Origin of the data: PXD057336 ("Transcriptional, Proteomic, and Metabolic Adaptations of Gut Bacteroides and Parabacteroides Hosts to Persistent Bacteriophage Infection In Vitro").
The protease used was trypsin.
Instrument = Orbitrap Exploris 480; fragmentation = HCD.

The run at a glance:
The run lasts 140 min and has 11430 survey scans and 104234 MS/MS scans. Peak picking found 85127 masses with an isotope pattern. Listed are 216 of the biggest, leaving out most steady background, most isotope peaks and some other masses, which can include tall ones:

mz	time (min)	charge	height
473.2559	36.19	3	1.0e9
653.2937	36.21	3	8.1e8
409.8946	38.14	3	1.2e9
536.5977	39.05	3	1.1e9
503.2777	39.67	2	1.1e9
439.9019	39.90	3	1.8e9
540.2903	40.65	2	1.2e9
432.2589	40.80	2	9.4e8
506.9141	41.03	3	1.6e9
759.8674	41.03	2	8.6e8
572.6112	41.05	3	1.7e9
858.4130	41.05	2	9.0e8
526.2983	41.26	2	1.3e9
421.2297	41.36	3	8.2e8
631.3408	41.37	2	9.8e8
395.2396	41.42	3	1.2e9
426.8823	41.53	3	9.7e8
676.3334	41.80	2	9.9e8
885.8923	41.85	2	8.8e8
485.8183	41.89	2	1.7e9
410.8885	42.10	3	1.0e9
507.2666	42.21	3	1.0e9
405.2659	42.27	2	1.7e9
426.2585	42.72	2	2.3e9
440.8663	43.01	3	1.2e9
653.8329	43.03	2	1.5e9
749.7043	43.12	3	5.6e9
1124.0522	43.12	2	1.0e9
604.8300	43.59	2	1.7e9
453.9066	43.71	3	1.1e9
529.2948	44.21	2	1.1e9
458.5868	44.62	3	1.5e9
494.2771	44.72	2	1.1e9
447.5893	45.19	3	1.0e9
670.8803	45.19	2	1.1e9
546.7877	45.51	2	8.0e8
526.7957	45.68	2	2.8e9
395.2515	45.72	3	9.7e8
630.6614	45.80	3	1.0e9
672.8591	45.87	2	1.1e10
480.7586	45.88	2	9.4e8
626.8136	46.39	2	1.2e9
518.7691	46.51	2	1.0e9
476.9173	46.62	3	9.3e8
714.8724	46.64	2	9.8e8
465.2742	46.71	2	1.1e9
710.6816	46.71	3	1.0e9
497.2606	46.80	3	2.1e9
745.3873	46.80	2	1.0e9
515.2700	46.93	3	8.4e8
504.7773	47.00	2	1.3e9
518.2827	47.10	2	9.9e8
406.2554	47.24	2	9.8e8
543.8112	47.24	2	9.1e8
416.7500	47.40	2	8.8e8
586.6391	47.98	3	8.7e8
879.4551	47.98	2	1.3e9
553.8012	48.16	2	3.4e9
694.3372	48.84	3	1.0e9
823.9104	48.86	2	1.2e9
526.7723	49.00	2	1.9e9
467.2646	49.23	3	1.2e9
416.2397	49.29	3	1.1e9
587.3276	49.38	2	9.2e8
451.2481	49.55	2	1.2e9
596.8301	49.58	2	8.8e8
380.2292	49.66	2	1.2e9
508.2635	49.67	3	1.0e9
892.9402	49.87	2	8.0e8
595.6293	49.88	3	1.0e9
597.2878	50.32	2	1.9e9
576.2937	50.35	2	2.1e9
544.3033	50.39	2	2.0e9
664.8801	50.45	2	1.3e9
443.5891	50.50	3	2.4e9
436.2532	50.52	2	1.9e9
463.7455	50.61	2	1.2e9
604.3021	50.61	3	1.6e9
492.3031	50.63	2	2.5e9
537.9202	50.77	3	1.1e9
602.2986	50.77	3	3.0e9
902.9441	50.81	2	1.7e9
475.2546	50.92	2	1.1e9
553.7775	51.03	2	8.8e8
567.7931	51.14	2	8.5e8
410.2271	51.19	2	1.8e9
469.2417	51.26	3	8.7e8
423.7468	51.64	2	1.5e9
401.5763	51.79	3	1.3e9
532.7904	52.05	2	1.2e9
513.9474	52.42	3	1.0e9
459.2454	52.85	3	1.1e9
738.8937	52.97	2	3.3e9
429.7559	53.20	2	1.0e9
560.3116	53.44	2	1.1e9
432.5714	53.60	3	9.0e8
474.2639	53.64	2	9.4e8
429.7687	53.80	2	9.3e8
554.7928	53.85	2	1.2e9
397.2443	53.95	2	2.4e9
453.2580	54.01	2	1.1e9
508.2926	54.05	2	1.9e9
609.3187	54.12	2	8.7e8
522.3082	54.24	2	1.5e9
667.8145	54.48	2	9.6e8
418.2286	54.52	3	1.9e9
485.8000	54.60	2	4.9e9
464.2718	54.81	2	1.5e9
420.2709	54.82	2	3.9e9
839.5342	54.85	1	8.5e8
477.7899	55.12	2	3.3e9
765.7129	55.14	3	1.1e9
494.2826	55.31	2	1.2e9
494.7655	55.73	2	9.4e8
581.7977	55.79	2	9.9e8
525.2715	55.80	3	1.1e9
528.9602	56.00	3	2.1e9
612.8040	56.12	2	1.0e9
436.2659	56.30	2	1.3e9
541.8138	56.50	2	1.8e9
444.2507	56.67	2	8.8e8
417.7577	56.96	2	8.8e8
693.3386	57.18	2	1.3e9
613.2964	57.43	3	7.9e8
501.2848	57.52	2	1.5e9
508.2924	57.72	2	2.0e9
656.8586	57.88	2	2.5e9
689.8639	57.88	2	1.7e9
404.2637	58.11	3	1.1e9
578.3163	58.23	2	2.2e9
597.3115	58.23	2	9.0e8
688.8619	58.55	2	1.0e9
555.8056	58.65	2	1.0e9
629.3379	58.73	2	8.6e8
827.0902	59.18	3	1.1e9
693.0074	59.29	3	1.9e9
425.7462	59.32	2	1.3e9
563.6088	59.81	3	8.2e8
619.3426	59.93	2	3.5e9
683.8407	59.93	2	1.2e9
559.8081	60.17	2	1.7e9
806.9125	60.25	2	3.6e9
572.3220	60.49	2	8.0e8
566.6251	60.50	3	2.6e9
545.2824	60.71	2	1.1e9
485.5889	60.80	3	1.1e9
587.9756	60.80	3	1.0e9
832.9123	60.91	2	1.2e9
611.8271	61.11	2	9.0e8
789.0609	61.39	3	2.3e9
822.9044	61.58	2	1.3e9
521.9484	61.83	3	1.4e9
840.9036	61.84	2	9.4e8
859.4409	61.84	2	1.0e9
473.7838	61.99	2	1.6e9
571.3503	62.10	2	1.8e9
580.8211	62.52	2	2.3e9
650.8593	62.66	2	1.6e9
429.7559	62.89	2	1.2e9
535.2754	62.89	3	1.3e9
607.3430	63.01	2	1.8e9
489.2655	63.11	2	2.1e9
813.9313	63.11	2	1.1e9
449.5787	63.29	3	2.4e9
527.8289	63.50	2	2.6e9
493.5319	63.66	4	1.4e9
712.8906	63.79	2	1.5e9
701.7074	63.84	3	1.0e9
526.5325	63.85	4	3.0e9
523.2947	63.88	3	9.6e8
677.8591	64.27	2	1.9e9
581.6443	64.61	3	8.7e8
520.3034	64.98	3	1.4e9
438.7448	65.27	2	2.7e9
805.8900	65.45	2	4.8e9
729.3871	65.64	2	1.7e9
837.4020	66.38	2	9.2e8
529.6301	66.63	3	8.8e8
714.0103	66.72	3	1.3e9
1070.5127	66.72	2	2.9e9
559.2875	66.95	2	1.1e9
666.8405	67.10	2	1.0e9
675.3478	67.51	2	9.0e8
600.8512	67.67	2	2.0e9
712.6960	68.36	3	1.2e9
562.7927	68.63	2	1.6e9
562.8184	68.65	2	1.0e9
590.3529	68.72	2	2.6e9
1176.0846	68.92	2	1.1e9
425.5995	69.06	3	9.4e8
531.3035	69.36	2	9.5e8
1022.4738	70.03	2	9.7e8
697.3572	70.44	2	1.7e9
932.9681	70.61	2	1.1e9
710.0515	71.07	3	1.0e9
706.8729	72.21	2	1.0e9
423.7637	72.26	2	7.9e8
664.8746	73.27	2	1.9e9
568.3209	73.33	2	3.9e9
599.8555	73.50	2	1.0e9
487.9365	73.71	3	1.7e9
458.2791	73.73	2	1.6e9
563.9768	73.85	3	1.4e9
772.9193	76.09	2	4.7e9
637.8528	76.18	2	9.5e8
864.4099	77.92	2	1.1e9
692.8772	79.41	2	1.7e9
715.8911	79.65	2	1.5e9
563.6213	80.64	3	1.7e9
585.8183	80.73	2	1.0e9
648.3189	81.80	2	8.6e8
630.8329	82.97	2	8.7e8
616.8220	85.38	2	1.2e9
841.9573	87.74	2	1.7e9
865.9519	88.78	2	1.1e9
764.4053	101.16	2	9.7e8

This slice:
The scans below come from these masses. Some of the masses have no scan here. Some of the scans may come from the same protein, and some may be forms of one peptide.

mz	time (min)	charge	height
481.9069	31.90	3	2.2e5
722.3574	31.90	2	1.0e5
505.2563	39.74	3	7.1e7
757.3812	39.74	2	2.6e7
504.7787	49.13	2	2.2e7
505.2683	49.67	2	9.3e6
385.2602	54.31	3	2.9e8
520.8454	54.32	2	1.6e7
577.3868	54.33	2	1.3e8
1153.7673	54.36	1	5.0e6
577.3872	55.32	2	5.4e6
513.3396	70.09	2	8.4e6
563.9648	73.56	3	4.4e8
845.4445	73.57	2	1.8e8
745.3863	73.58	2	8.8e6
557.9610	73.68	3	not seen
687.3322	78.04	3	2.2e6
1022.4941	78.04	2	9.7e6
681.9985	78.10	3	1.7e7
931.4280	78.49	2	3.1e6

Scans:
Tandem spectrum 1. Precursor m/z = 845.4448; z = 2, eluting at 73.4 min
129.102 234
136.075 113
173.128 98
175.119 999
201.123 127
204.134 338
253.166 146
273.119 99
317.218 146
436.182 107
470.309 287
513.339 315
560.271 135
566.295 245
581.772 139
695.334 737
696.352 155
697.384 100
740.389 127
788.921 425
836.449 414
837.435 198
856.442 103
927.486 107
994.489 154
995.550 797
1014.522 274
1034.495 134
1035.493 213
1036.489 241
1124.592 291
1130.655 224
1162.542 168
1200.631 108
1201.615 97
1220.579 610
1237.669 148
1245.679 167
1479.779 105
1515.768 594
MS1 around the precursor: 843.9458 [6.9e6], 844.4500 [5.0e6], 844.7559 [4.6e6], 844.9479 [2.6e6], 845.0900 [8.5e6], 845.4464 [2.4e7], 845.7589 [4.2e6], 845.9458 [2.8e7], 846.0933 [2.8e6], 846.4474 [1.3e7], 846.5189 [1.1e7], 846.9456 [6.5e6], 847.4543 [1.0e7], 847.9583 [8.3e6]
Peak labels: 175.12 y1 | 566.30 y4 | 695.33 y5 | 994.49 y8 | 1220.58 y10 | 201.12 b2 | 470.31 b4 | 995.55 b9 | 1124.59 b10 | 1237.67 b11 | 1515.77 b13 | 273.12 y2-NH3 | 436.18 y3-NH3 | 173.13 a2 | 136.08 immonium Y
Proposed peptide: SLIRPELADELYDR, 0.99
From: AraC family transcriptional regulator (DW712_13825, A0A414L7K8, Bacteroides intestinalis)
Probably co-isolated: VGDNYDKIEQVASVSANNDPVIGK, 3+, precursor 844.76. Ions: 204.13 y2 | 317.22 y3 | 513.34 y5 | 927.49 y9 | 1014.52 y10 | 1162.54 b10

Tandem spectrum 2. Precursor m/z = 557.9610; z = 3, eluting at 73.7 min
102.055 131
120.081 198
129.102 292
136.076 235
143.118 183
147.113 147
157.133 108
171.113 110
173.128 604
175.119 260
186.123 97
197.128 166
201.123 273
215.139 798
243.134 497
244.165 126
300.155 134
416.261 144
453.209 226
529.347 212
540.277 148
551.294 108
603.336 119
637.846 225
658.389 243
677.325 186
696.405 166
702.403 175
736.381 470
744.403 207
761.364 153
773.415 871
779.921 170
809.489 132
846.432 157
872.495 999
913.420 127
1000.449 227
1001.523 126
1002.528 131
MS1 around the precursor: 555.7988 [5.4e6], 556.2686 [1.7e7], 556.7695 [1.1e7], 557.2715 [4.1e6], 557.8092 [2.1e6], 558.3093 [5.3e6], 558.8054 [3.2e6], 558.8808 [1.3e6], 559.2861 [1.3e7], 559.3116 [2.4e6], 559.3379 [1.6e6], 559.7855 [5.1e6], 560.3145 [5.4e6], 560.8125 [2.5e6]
Peak labels: 175.12 y1 | 453.21 y3 | 677.33 y5 | 736.38 y12(2+) | 201.12 b2 | 696.41 b6 | 809.49 b7 | 173.13 a2 | 300.16 internal LAD | 102.06 immonium E | 136.08 immonium Y
Proposed peptide: SLIRPELADE[-18.0106]LYDR, 0.30; SLIRPELAD[-18.0106]ELYDR, 0.10
The peaks do not settle the modification site.
From: AraC family transcriptional regulator (DW712_13825, A0A414L7K8, Bacteroides intestinalis), if the peptide is right

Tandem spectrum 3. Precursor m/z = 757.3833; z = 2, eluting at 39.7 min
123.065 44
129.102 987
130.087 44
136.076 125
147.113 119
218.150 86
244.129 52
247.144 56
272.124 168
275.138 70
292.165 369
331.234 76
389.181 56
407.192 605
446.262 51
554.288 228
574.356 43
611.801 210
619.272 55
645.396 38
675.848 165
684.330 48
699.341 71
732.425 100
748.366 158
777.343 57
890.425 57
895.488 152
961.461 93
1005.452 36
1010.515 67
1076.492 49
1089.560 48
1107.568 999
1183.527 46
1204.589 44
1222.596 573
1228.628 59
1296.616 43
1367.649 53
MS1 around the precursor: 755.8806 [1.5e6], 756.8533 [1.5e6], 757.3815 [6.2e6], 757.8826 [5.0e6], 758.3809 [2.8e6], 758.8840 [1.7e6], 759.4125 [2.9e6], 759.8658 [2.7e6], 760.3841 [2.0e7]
Peak labels: 147.11 y1 | 218.15 y2 | 331.23 y3 | 446.26 y4 | 574.36 y5 | 645.40 y6 | 732.43 y7 | 895.49 y8 | 1010.52 y9 | 1107.57 y10 | 554.29 y10(2+) | 1222.60 y11 | 611.80 y11(2+) | 675.85 y12(2+) | 292.17 b2 | 407.19 b3 | 619.27 b5 | 1183.53 b10 | 1296.62 b11 | 1367.65 b12 | 684.33 b12(2+) | 129.10 y1-H2O | 130.09 y1-NH3 | 1089.56 y10-H2O | 1204.59 y11-H2O | 275.14 b2-NH3 | 389.18 b3-H2O | 244.13 internal KD | 136.08 immonium Y
Proposed peptide: YKDPDYSAKDLAK, 0.99
From: AraC family transcriptional regulator (DW712_13825, A0A414L7K8, Bacteroides intestinalis)

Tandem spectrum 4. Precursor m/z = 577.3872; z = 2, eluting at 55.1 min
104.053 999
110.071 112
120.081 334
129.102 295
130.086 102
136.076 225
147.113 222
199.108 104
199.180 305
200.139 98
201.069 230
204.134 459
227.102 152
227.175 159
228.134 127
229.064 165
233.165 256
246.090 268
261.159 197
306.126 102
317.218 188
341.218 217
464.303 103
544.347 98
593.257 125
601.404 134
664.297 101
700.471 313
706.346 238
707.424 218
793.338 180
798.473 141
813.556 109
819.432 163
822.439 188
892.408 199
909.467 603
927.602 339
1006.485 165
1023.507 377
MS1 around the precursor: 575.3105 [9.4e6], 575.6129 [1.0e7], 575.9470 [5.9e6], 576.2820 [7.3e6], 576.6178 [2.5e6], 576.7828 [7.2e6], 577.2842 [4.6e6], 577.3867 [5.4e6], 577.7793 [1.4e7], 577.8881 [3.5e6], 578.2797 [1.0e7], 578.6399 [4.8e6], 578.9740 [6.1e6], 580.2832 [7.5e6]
Peak labels: 147.11 y1 | 601.40 y5 | 700.47 y6 | 813.56 y7 | 927.60 y8 | 464.30 y8(2+) | 227.18 b2 | 341.22 b3 | 129.10 y1-H2O | 130.09 y1-NH3 | 199.18 a2
Proposed peptide: ILNIVVVQKK, 0.99
From: AraC family transcriptional regulator (DW712_13825, A0A414L7K8, Bacteroides intestinalis)
Probably co-isolated: MNSDYNLIGK, 2+, precursor 577.78. Ions: 204.13 y2 | 246.09 b2 | 317.22 y3 | 544.35 y5 | 822.44 y7 | 909.47 y8 | 1023.51 y9

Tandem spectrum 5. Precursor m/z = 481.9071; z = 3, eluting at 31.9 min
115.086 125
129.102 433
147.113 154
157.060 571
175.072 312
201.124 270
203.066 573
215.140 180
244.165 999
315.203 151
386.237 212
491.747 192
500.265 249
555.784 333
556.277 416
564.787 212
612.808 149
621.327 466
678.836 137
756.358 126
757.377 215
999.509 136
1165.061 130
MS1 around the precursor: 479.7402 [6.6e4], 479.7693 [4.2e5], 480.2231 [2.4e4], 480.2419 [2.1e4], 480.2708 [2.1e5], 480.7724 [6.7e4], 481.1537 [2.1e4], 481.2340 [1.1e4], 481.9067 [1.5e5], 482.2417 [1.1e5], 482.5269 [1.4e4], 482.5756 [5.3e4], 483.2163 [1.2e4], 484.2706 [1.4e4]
Peak labels: 147.11 y1 | 244.17 y2 | 315.20 y3 | 386.24 y4 | 757.38 y7 | 999.51 y9 | 500.27 y9(2+) | 564.79 y10(2+) | 621.33 y11(2+) | 678.84 y12(2+) | 203.07 b2 | 129.10 y1-H2O | 491.75 y9-NH3(2+) | 555.78 y10-H2O(2+) | 556.28 y10-NH3(2+) | 612.81 y11-NH3(2+) | 175.07 a2
Proposed peptide: SDLENKNQEAAPK, 0.99
From: AraC family transcriptional regulator (DW712_13825, A0A414L7K8, Bacteroides intestinalis)

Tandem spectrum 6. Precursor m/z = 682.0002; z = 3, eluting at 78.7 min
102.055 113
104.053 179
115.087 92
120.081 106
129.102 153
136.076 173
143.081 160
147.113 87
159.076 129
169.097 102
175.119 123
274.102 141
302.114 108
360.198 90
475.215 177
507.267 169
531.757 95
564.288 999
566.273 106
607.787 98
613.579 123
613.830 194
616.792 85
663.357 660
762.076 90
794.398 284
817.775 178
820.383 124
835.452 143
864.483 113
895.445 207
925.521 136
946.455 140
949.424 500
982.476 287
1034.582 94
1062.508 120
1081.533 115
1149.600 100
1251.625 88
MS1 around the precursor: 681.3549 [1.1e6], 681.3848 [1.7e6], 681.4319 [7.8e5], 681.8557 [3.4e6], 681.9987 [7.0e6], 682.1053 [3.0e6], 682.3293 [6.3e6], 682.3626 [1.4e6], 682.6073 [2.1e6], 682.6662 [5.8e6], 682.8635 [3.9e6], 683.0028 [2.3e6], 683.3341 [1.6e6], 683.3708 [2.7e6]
Peak labels: 175.12 y1 | 360.20 y3 | 507.27 y4 | 564.29 y5 | 663.36 y6 | 794.40 y7 | 895.45 y8 | 982.48 y9 | 820.38 b7 | 949.42 b8 | 475.22 b8(2+) | 1062.51 b9 | 531.76 b9(2+) | 566.27 b10-H2O(2+) | 616.79 b11-H2O(2+) | 102.06 immonium E | 104.05 immonium M | 120.08 immonium F | 136.08 immonium Y
Proposed peptide: YADKNVEEISTMVGFANR, 0.99
From: AraC family transcriptional regulator (DW712_13825, A0A414L7K8, Bacteroides intestinalis)

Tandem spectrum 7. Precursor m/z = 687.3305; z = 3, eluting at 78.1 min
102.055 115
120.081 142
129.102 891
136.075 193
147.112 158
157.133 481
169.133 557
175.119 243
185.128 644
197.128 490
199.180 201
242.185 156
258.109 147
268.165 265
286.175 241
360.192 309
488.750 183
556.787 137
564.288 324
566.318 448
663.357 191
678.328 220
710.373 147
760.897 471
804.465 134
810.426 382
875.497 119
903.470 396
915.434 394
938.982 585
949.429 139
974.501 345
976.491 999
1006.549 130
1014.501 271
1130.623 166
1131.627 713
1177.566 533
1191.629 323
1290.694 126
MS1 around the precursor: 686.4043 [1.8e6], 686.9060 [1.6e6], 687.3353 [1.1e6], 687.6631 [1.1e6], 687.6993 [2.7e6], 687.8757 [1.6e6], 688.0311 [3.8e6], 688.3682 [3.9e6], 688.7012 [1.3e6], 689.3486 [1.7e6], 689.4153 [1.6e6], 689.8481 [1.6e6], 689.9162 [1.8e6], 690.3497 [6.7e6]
Against scan 6, the neutral mass is about 15.99 Da heavier. The peaks in common include scan 6's b8, y1, y5 and y6.
Peak labels: 175.12 y1 | 564.29 y5 | 663.36 y6 | 949.43 b8 | 102.06 immonium E | 120.08 immonium F | 136.08 immonium Y
Proposed peptide: YADKNVEEISTM[+15.9949]VGFANR, 0.90
From: AraC family transcriptional regulator (DW712_13825, A0A414L7K8, Bacteroides intestinalis)

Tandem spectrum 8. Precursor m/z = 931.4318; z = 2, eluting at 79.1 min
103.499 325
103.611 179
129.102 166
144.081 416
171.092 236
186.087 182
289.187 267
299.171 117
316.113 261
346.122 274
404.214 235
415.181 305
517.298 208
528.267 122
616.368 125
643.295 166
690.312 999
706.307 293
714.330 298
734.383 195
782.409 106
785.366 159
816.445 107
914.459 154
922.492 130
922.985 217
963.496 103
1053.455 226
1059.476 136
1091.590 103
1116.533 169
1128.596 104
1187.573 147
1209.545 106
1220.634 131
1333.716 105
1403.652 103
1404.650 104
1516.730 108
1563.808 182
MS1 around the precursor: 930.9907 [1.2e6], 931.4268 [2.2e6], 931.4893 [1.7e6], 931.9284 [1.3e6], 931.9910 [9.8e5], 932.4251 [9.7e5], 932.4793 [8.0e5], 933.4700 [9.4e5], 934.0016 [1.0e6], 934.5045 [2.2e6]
Peak labels: nothing assigned
Proposed peptide: unknown

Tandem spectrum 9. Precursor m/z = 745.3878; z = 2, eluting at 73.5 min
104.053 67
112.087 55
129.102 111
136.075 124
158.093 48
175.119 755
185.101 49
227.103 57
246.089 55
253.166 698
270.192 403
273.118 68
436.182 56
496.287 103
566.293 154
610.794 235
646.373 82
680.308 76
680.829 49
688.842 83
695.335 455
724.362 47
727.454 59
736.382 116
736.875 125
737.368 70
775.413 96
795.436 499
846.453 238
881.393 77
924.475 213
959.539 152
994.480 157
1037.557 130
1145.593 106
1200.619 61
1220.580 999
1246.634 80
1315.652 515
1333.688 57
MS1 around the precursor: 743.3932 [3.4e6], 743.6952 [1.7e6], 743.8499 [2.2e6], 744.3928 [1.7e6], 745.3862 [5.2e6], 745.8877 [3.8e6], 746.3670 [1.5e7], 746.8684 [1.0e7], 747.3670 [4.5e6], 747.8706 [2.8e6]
Against scan 1, this peptide measures about 200.11 Da lighter. The two peak together, so the shorter may have broken off the longer in the ion source. The peaks in common include scan 1's y1, y4, y5, y8 and y10. Shifted by that mass: that scan's b4 to 270.19 (b2 here), b9 to 795.44 (b7 here), b10 to 924.48 (b8 here), b11 to 1037.56 (b9 here), b13 to 1315.65 (b11 here).
Peak labels: 175.12 y1 | 566.29 y4 | 695.34 y5 | 881.39 y7 | 994.48 y8 | 1220.58 y10 | 610.79 y10(2+) | 688.84 y11(2+) | 270.19 b2 | 496.29 b4 | 795.44 b7 | 924.48 b8 | 1037.56 b9 | 1200.62 b10 | 1315.65 b11 | 158.09 y1-NH3 | 273.12 y2-NH3 | 436.18 y3-NH3 | 253.17 b2-NH3 | 736.38 precursor-H2O(2+) | 736.88 precursor-NH3(2+) | 227.10 internal PE | 112.09 immonium R-NH3 | 136.08 immonium Y
Proposed peptide: IRPELADELYDR, 0.99
From: AraC family transcriptional regulator (DW712_13825, A0A414L7K8, Bacteroides intestinalis)

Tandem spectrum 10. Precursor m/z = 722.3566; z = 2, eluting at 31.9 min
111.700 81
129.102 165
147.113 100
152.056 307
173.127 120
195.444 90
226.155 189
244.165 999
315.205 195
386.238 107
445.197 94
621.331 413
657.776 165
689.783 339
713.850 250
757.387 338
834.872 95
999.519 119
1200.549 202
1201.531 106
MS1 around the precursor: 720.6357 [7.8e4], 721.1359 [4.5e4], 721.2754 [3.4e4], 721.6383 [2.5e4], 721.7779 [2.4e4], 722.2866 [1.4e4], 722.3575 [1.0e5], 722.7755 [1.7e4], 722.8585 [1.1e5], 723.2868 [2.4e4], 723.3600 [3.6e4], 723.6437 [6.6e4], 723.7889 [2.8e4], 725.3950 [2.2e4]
The same neutral mass as scan 5, in a different charge state and at about the same time. The peaks in common include scan 5's y1, y2, y3, y4, y7, y9 and y11(2+).
Peak labels: 147.11 y1 | 244.17 y2 | 315.21 y3 | 386.24 y4 | 757.39 y7 | 999.52 y9 | 621.33 y11(2+) | 445.20 b4 | 1200.55 b11 | 129.10 y1-H2O | 226.16 y2-H2O | 713.85 precursor-NH3(2+)
Proposed peptide: SDLENKNQEAAPK, 0.99
From: AraC family transcriptional regulator (DW712_13825, A0A414L7K8, Bacteroides intestinalis)

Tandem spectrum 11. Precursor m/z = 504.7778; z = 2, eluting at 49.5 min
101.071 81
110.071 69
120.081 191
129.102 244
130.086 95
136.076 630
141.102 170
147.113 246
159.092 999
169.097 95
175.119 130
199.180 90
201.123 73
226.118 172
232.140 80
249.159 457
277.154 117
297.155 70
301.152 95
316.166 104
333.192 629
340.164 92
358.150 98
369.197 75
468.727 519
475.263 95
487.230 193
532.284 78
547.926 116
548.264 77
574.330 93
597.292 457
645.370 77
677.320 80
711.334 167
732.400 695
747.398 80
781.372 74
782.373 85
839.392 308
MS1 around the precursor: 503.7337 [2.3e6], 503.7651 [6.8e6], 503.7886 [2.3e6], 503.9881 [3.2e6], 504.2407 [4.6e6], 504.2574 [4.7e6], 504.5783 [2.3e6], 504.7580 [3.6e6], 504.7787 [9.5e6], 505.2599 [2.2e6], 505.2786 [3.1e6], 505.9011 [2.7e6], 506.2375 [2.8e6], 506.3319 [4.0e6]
Peak labels: 175.12 y1 | 475.26 y4 | 574.33 y5 | 645.37 y6 | 732.40 y7 | 277.15 b2 | 747.40 b7 | 249.16 a2 | 301.15 internal VNS | 136.08 immonium Y
Proposed peptide: YLSAVVNSR, 0.99
From: AraC family transcriptional regulator (DW712_13825, A0A414L7K8, Bacteroides intestinalis)

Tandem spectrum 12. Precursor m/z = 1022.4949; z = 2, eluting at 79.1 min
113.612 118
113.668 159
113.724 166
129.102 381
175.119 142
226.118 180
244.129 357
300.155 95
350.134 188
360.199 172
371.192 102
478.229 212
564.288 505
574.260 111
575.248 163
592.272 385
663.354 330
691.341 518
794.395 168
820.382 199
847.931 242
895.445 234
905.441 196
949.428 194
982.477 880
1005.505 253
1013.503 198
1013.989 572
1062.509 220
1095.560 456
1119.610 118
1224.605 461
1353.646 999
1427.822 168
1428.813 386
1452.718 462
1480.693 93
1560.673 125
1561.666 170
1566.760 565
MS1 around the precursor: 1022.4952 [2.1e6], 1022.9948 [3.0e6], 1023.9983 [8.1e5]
Same neutral mass as scan 6, in a different charge state and at about the same time. The peaks in common include that scan's b9, y1, y3, y5, y6, y7, y8 and y9.
Peak labels: 175.12 y1 | 360.20 y3 | 564.29 y5 | 663.35 y6 | 794.40 y7 | 895.45 y8 | 982.48 y9 | 1095.56 y10 | 1224.61 y11 | 1353.65 y12 | 1452.72 y13 | 1566.76 y14 | 847.93 y15(2+) | 905.44 y16(2+) | 350.13 b3 | 478.23 b4 | 592.27 b5 | 691.34 b6 | 820.38 b7 | 949.43 b8 | 1062.51 b9 | 1480.69 b13 | 574.26 b5-H2O | 575.25 b5-NH3 | 1013.99 precursor-NH3(2+) | 244.13 internal DK
Proposed peptide: YADKNVEEISTMVGFANR, 0.99
From: AraC family transcriptional regulator (DW712_13825, A0A414L7K8, Bacteroides intestinalis)

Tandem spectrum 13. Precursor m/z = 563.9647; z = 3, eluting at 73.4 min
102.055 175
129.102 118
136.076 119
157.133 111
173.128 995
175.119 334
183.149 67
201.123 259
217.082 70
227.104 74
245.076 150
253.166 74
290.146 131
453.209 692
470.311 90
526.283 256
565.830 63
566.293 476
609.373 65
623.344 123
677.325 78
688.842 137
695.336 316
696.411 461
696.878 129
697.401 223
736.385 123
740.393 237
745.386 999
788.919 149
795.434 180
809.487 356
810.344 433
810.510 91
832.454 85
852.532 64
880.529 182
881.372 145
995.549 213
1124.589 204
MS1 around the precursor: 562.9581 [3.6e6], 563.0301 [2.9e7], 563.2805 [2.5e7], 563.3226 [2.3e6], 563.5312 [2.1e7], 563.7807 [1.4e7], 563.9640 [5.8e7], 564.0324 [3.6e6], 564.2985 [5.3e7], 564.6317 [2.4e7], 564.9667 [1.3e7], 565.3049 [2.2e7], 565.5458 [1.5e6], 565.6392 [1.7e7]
The same neutral mass as scan 1, in a different charge state and at about the same time. Recurring here: scan 1's b2, b4, b9, b10, y1, y4 and y5.
Peak labels: 175.12 y1 | 290.15 y2 | 453.21 y3 | 566.29 y4 | 695.34 y5 | 688.84 y11(2+) | 745.39 y12(2+) | 201.12 b2 | 470.31 b4 | 809.49 b7 | 880.53 b8 | 995.55 b9 | 1124.59 b10 | 677.33 y5-H2O | 736.39 y12-H2O(2+) | 173.13 a2 | 852.53 a8 | 217.08 internal DE-CO | 227.10 internal PE | 245.08 internal DE | 102.06 immonium E | 136.08 immonium Y
Proposed peptide: SLIRPELADELYDR, 0.99
From: AraC family transcriptional regulator (DW712_13825, A0A414L7K8, Bacteroides intestinalis)

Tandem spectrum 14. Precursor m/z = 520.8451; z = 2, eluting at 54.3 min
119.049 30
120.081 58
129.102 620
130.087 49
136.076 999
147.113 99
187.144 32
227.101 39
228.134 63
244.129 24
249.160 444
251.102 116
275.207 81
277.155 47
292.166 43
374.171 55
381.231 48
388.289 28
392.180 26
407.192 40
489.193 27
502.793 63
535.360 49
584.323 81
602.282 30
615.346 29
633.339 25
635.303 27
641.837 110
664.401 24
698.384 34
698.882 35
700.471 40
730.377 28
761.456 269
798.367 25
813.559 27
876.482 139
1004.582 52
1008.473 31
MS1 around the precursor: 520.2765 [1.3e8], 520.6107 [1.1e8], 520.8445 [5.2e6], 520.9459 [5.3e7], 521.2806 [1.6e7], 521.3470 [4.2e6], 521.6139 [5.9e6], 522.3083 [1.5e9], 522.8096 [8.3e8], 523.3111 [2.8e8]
Peak labels: 147.11 y1 | 275.21 y2 | 700.47 y6 | 813.56 y7 | 228.13 b2 | 129.10 y1-H2O | 130.09 y1-NH3
Proposed peptide: LNIVVVQKK, 0.45; INIALLQKK, 0.20
Another sequence also explains some of the peaks.
From: AraC family transcriptional regulator (DW712_13825, A0A414L7K8, Bacteroides intestinalis), if the peptide is right

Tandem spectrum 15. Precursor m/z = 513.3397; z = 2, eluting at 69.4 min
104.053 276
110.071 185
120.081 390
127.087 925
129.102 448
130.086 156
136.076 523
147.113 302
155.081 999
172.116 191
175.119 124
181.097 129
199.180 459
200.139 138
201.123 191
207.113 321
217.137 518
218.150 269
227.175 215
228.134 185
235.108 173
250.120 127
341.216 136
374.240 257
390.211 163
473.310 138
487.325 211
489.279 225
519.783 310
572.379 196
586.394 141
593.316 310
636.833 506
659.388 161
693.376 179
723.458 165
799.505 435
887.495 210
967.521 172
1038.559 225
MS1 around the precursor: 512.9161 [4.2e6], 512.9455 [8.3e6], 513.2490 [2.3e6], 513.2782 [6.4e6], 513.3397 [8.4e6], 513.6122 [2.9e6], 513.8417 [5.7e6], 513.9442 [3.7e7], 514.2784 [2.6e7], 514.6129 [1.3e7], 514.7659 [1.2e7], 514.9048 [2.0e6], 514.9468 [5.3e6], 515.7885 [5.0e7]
Relative to scan 4, the neutral mass is about 128.10 Da lighter. Shared peaks include scan 4's b2, b3 and y1. Shifted by that mass: that scan's y5 to 473.31 (y4 here), y6 to 572.38 (y5 here), y8 to 799.51 (y7 here).
Peak labels: 147.11 y1 | 374.24 y3 | 473.31 y4 | 572.38 y5 | 799.51 y7 | 227.18 b2 | 341.22 b3 | 129.10 y1-H2O | 130.09 y1-NH3 | 199.18 a2
Proposed peptide: ILNIVVVQK, 0.99
From: AraC family transcriptional regulator (DW712_13825, A0A414L7K8, Bacteroides intestinalis)
Probably co-isolated: MINYKDLGLVNTR, 3+, precursor 512.94. Ions: 175.12 y1 | 390.21 y3 | 489.28 y4 | 659.39 y6 | 887.50 y8

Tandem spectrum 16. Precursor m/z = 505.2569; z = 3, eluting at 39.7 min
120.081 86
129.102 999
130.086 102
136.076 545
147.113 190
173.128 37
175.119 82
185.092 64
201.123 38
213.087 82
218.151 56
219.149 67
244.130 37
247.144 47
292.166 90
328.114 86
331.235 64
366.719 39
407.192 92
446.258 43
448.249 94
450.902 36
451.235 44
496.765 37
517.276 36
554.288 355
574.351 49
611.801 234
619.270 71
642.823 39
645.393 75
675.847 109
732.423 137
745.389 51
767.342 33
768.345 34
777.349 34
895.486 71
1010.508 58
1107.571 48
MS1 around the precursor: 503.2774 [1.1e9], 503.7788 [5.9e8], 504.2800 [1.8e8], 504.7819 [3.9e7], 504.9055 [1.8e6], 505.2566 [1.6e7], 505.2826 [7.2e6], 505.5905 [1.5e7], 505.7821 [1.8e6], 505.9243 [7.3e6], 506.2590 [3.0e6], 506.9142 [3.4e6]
Same neutral mass as scan 3, at another charge and at about the same time. The peaks in common include scan 3's y6, y7, y8, y9, y10, y10(2+), y11(2+) and y12(2+).
Peak labels: 147.11 y1 | 218.15 y2 | 331.24 y3 | 446.26 y4 | 574.35 y5 | 645.39 y6 | 732.42 y7 | 366.72 y7(2+) | 895.49 y8 | 448.25 y8(2+) | 1010.51 y9 | 1107.57 y10 | 554.29 y10(2+) | 611.80 y11(2+) | 675.85 y12(2+) | 450.90 y12(3+) | 292.17 b2 | 407.19 b3 | 619.27 b5 | 129.10 y1-H2O | 130.09 y1-NH3 | 201.12 y2-NH3 | 185.09 internal DP-CO | 213.09 internal DP | 244.13 internal KD | 328.11 internal DPD | 136.08 immonium Y | 451.24 y12(3+) iso1
Proposed peptide: YKDPDYSAKDLAK, 0.99
From: AraC family transcriptional regulator (DW712_13825, A0A414L7K8, Bacteroides intestinalis)

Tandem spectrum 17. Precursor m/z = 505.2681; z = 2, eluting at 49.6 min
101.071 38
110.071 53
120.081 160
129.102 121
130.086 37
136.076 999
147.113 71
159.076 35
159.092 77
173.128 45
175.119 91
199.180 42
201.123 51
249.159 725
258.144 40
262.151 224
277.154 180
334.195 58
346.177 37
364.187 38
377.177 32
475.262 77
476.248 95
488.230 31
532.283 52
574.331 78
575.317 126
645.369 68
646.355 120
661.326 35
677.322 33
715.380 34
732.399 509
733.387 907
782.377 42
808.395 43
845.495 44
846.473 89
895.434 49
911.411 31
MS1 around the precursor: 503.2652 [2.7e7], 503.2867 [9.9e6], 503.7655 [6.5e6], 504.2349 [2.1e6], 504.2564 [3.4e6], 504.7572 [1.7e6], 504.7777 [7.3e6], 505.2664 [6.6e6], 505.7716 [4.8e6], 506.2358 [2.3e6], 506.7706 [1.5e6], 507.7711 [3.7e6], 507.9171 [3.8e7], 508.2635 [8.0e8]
Relative to scan 11, this peptide measures about 0.98 Da heavier. The peaks in common include that scan's b2 and y1. Moved by the same mass: scan 11's y4 to 476.25, y5 to 575.32, y6 to 646.36, y7 to 733.39.
Peak labels: 175.12 y1 | 262.15 y2 | 377.18 y3 | 476.25 y4 | 575.32 y5 | 646.36 y6 | 733.39 y7 | 846.47 y8 | 277.15 b2 | 364.19 b3 | 715.38 y7-H2O | 346.18 b3-H2O | 249.16 a2 | 159.08 internal SA | 173.13 internal LS-CO | 201.12 internal LS | 258.14 internal SAV | 136.08 immonium Y
Proposed peptide: YLSAVVN[+0.9840]SR, 0.99
From: AraC family transcriptional regulator (DW712_13825, A0A414L7K8, Bacteroides intestinalis)

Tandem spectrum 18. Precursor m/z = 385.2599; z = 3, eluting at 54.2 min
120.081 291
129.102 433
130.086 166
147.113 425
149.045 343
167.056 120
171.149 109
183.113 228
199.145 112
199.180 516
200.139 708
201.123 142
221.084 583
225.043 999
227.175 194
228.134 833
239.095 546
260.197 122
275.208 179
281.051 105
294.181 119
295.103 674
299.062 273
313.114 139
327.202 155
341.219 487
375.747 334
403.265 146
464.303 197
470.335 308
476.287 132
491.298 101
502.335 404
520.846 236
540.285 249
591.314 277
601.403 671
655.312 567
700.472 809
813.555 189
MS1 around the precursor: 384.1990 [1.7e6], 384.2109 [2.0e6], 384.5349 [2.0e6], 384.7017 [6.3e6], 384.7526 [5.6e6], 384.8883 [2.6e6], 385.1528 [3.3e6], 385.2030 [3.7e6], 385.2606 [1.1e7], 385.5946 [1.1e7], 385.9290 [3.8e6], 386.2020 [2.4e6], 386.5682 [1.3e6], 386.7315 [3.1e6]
Same neutral mass as scan 4, in a different charge state. Recurring here: that scan's b2, b3, y1, y5, y6, y7 and y8(2+).
Peak labels: 147.11 y1 | 275.21 y2 | 403.27 y3 | 502.34 y4 | 601.40 y5 | 700.47 y6 | 813.56 y7 | 464.30 y8(2+) | 520.85 y9(2+) | 227.18 b2 | 341.22 b3 | 129.10 y1-H2O | 130.09 y1-NH3 | 199.18 a2 | 327.20 internal NIV
Proposed peptide: ILNIVVVQKK, 0.99
From: AraC family transcriptional regulator (DW712_13825, A0A414L7K8, Bacteroides intestinalis)

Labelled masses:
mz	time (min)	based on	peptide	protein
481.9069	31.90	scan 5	SDLENKNQEAAPK	AraC family transcriptional regulator (A0A414L7K8)
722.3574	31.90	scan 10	SDLENKNQEAAPK	AraC family transcriptional regulator (A0A414L7K8)
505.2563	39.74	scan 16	YKDPDYSAKDLAK	AraC family transcriptional regulator (A0A414L7K8)
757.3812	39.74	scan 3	YKDPDYSAKDLAK	AraC family transcriptional regulator (A0A414L7K8)
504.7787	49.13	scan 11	YLSAVVNSR	AraC family transcriptional regulator (A0A414L7K8)
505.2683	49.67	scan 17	YLSAVVN[+0.9840]SR	AraC family transcriptional regulator (A0A414L7K8)
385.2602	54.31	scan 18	ILNIVVVQKK	AraC family transcriptional regulator (A0A414L7K8)
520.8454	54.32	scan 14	LNIVVVQKK (only a guess)	AraC family transcriptional regulator (A0A414L7K8), if the peptide is right
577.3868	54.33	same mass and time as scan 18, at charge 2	ILNIVVVQKK	AraC family transcriptional regulator (A0A414L7K8)
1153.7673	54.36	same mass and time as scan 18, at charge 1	ILNIVVVQKK	AraC family transcriptional regulator (A0A414L7K8)
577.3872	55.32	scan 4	ILNIVVVQKK	AraC family transcriptional regulator (A0A414L7K8)
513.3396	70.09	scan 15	ILNIVVVQK	AraC family transcriptional regulator (A0A414L7K8)
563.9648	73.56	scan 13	SLIRPELADELYDR	AraC family transcriptional regulator (A0A414L7K8)
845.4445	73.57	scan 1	SLIRPELADELYDR	AraC family transcriptional regulator (A0A414L7K8)
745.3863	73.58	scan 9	IRPELADELYDR	AraC family transcriptional regulator (A0A414L7K8)
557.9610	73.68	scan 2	SLIRPELADE[-18.0106]LYDR (only a guess)	AraC family transcriptional regulator (A0A414L7K8), if the peptide is right
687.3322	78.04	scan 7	YADKNVEEISTM[+15.9949]VGFANR	AraC family transcriptional regulator (A0A414L7K8)
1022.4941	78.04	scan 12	YADKNVEEISTMVGFANR	AraC family transcriptional regulator (A0A414L7K8)
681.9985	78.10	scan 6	YADKNVEEISTMVGFANR	AraC family transcriptional regulator (A0A414L7K8)
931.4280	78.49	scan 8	unknown	-

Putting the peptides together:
- Scans 1, 3, 4, 5, 6, 7, 9, 10, 11, 12, 13, 15, 16, 17 and 18: 8 peptides of AraC family transcriptional regulator (DW712_13825, A0A414L7K8, Bacteroides intestinalis). These scans cover residues 2-14, 32-68, 76-84 and 110-127 of its 154 residues. Scans 2 and 14 may belong here too.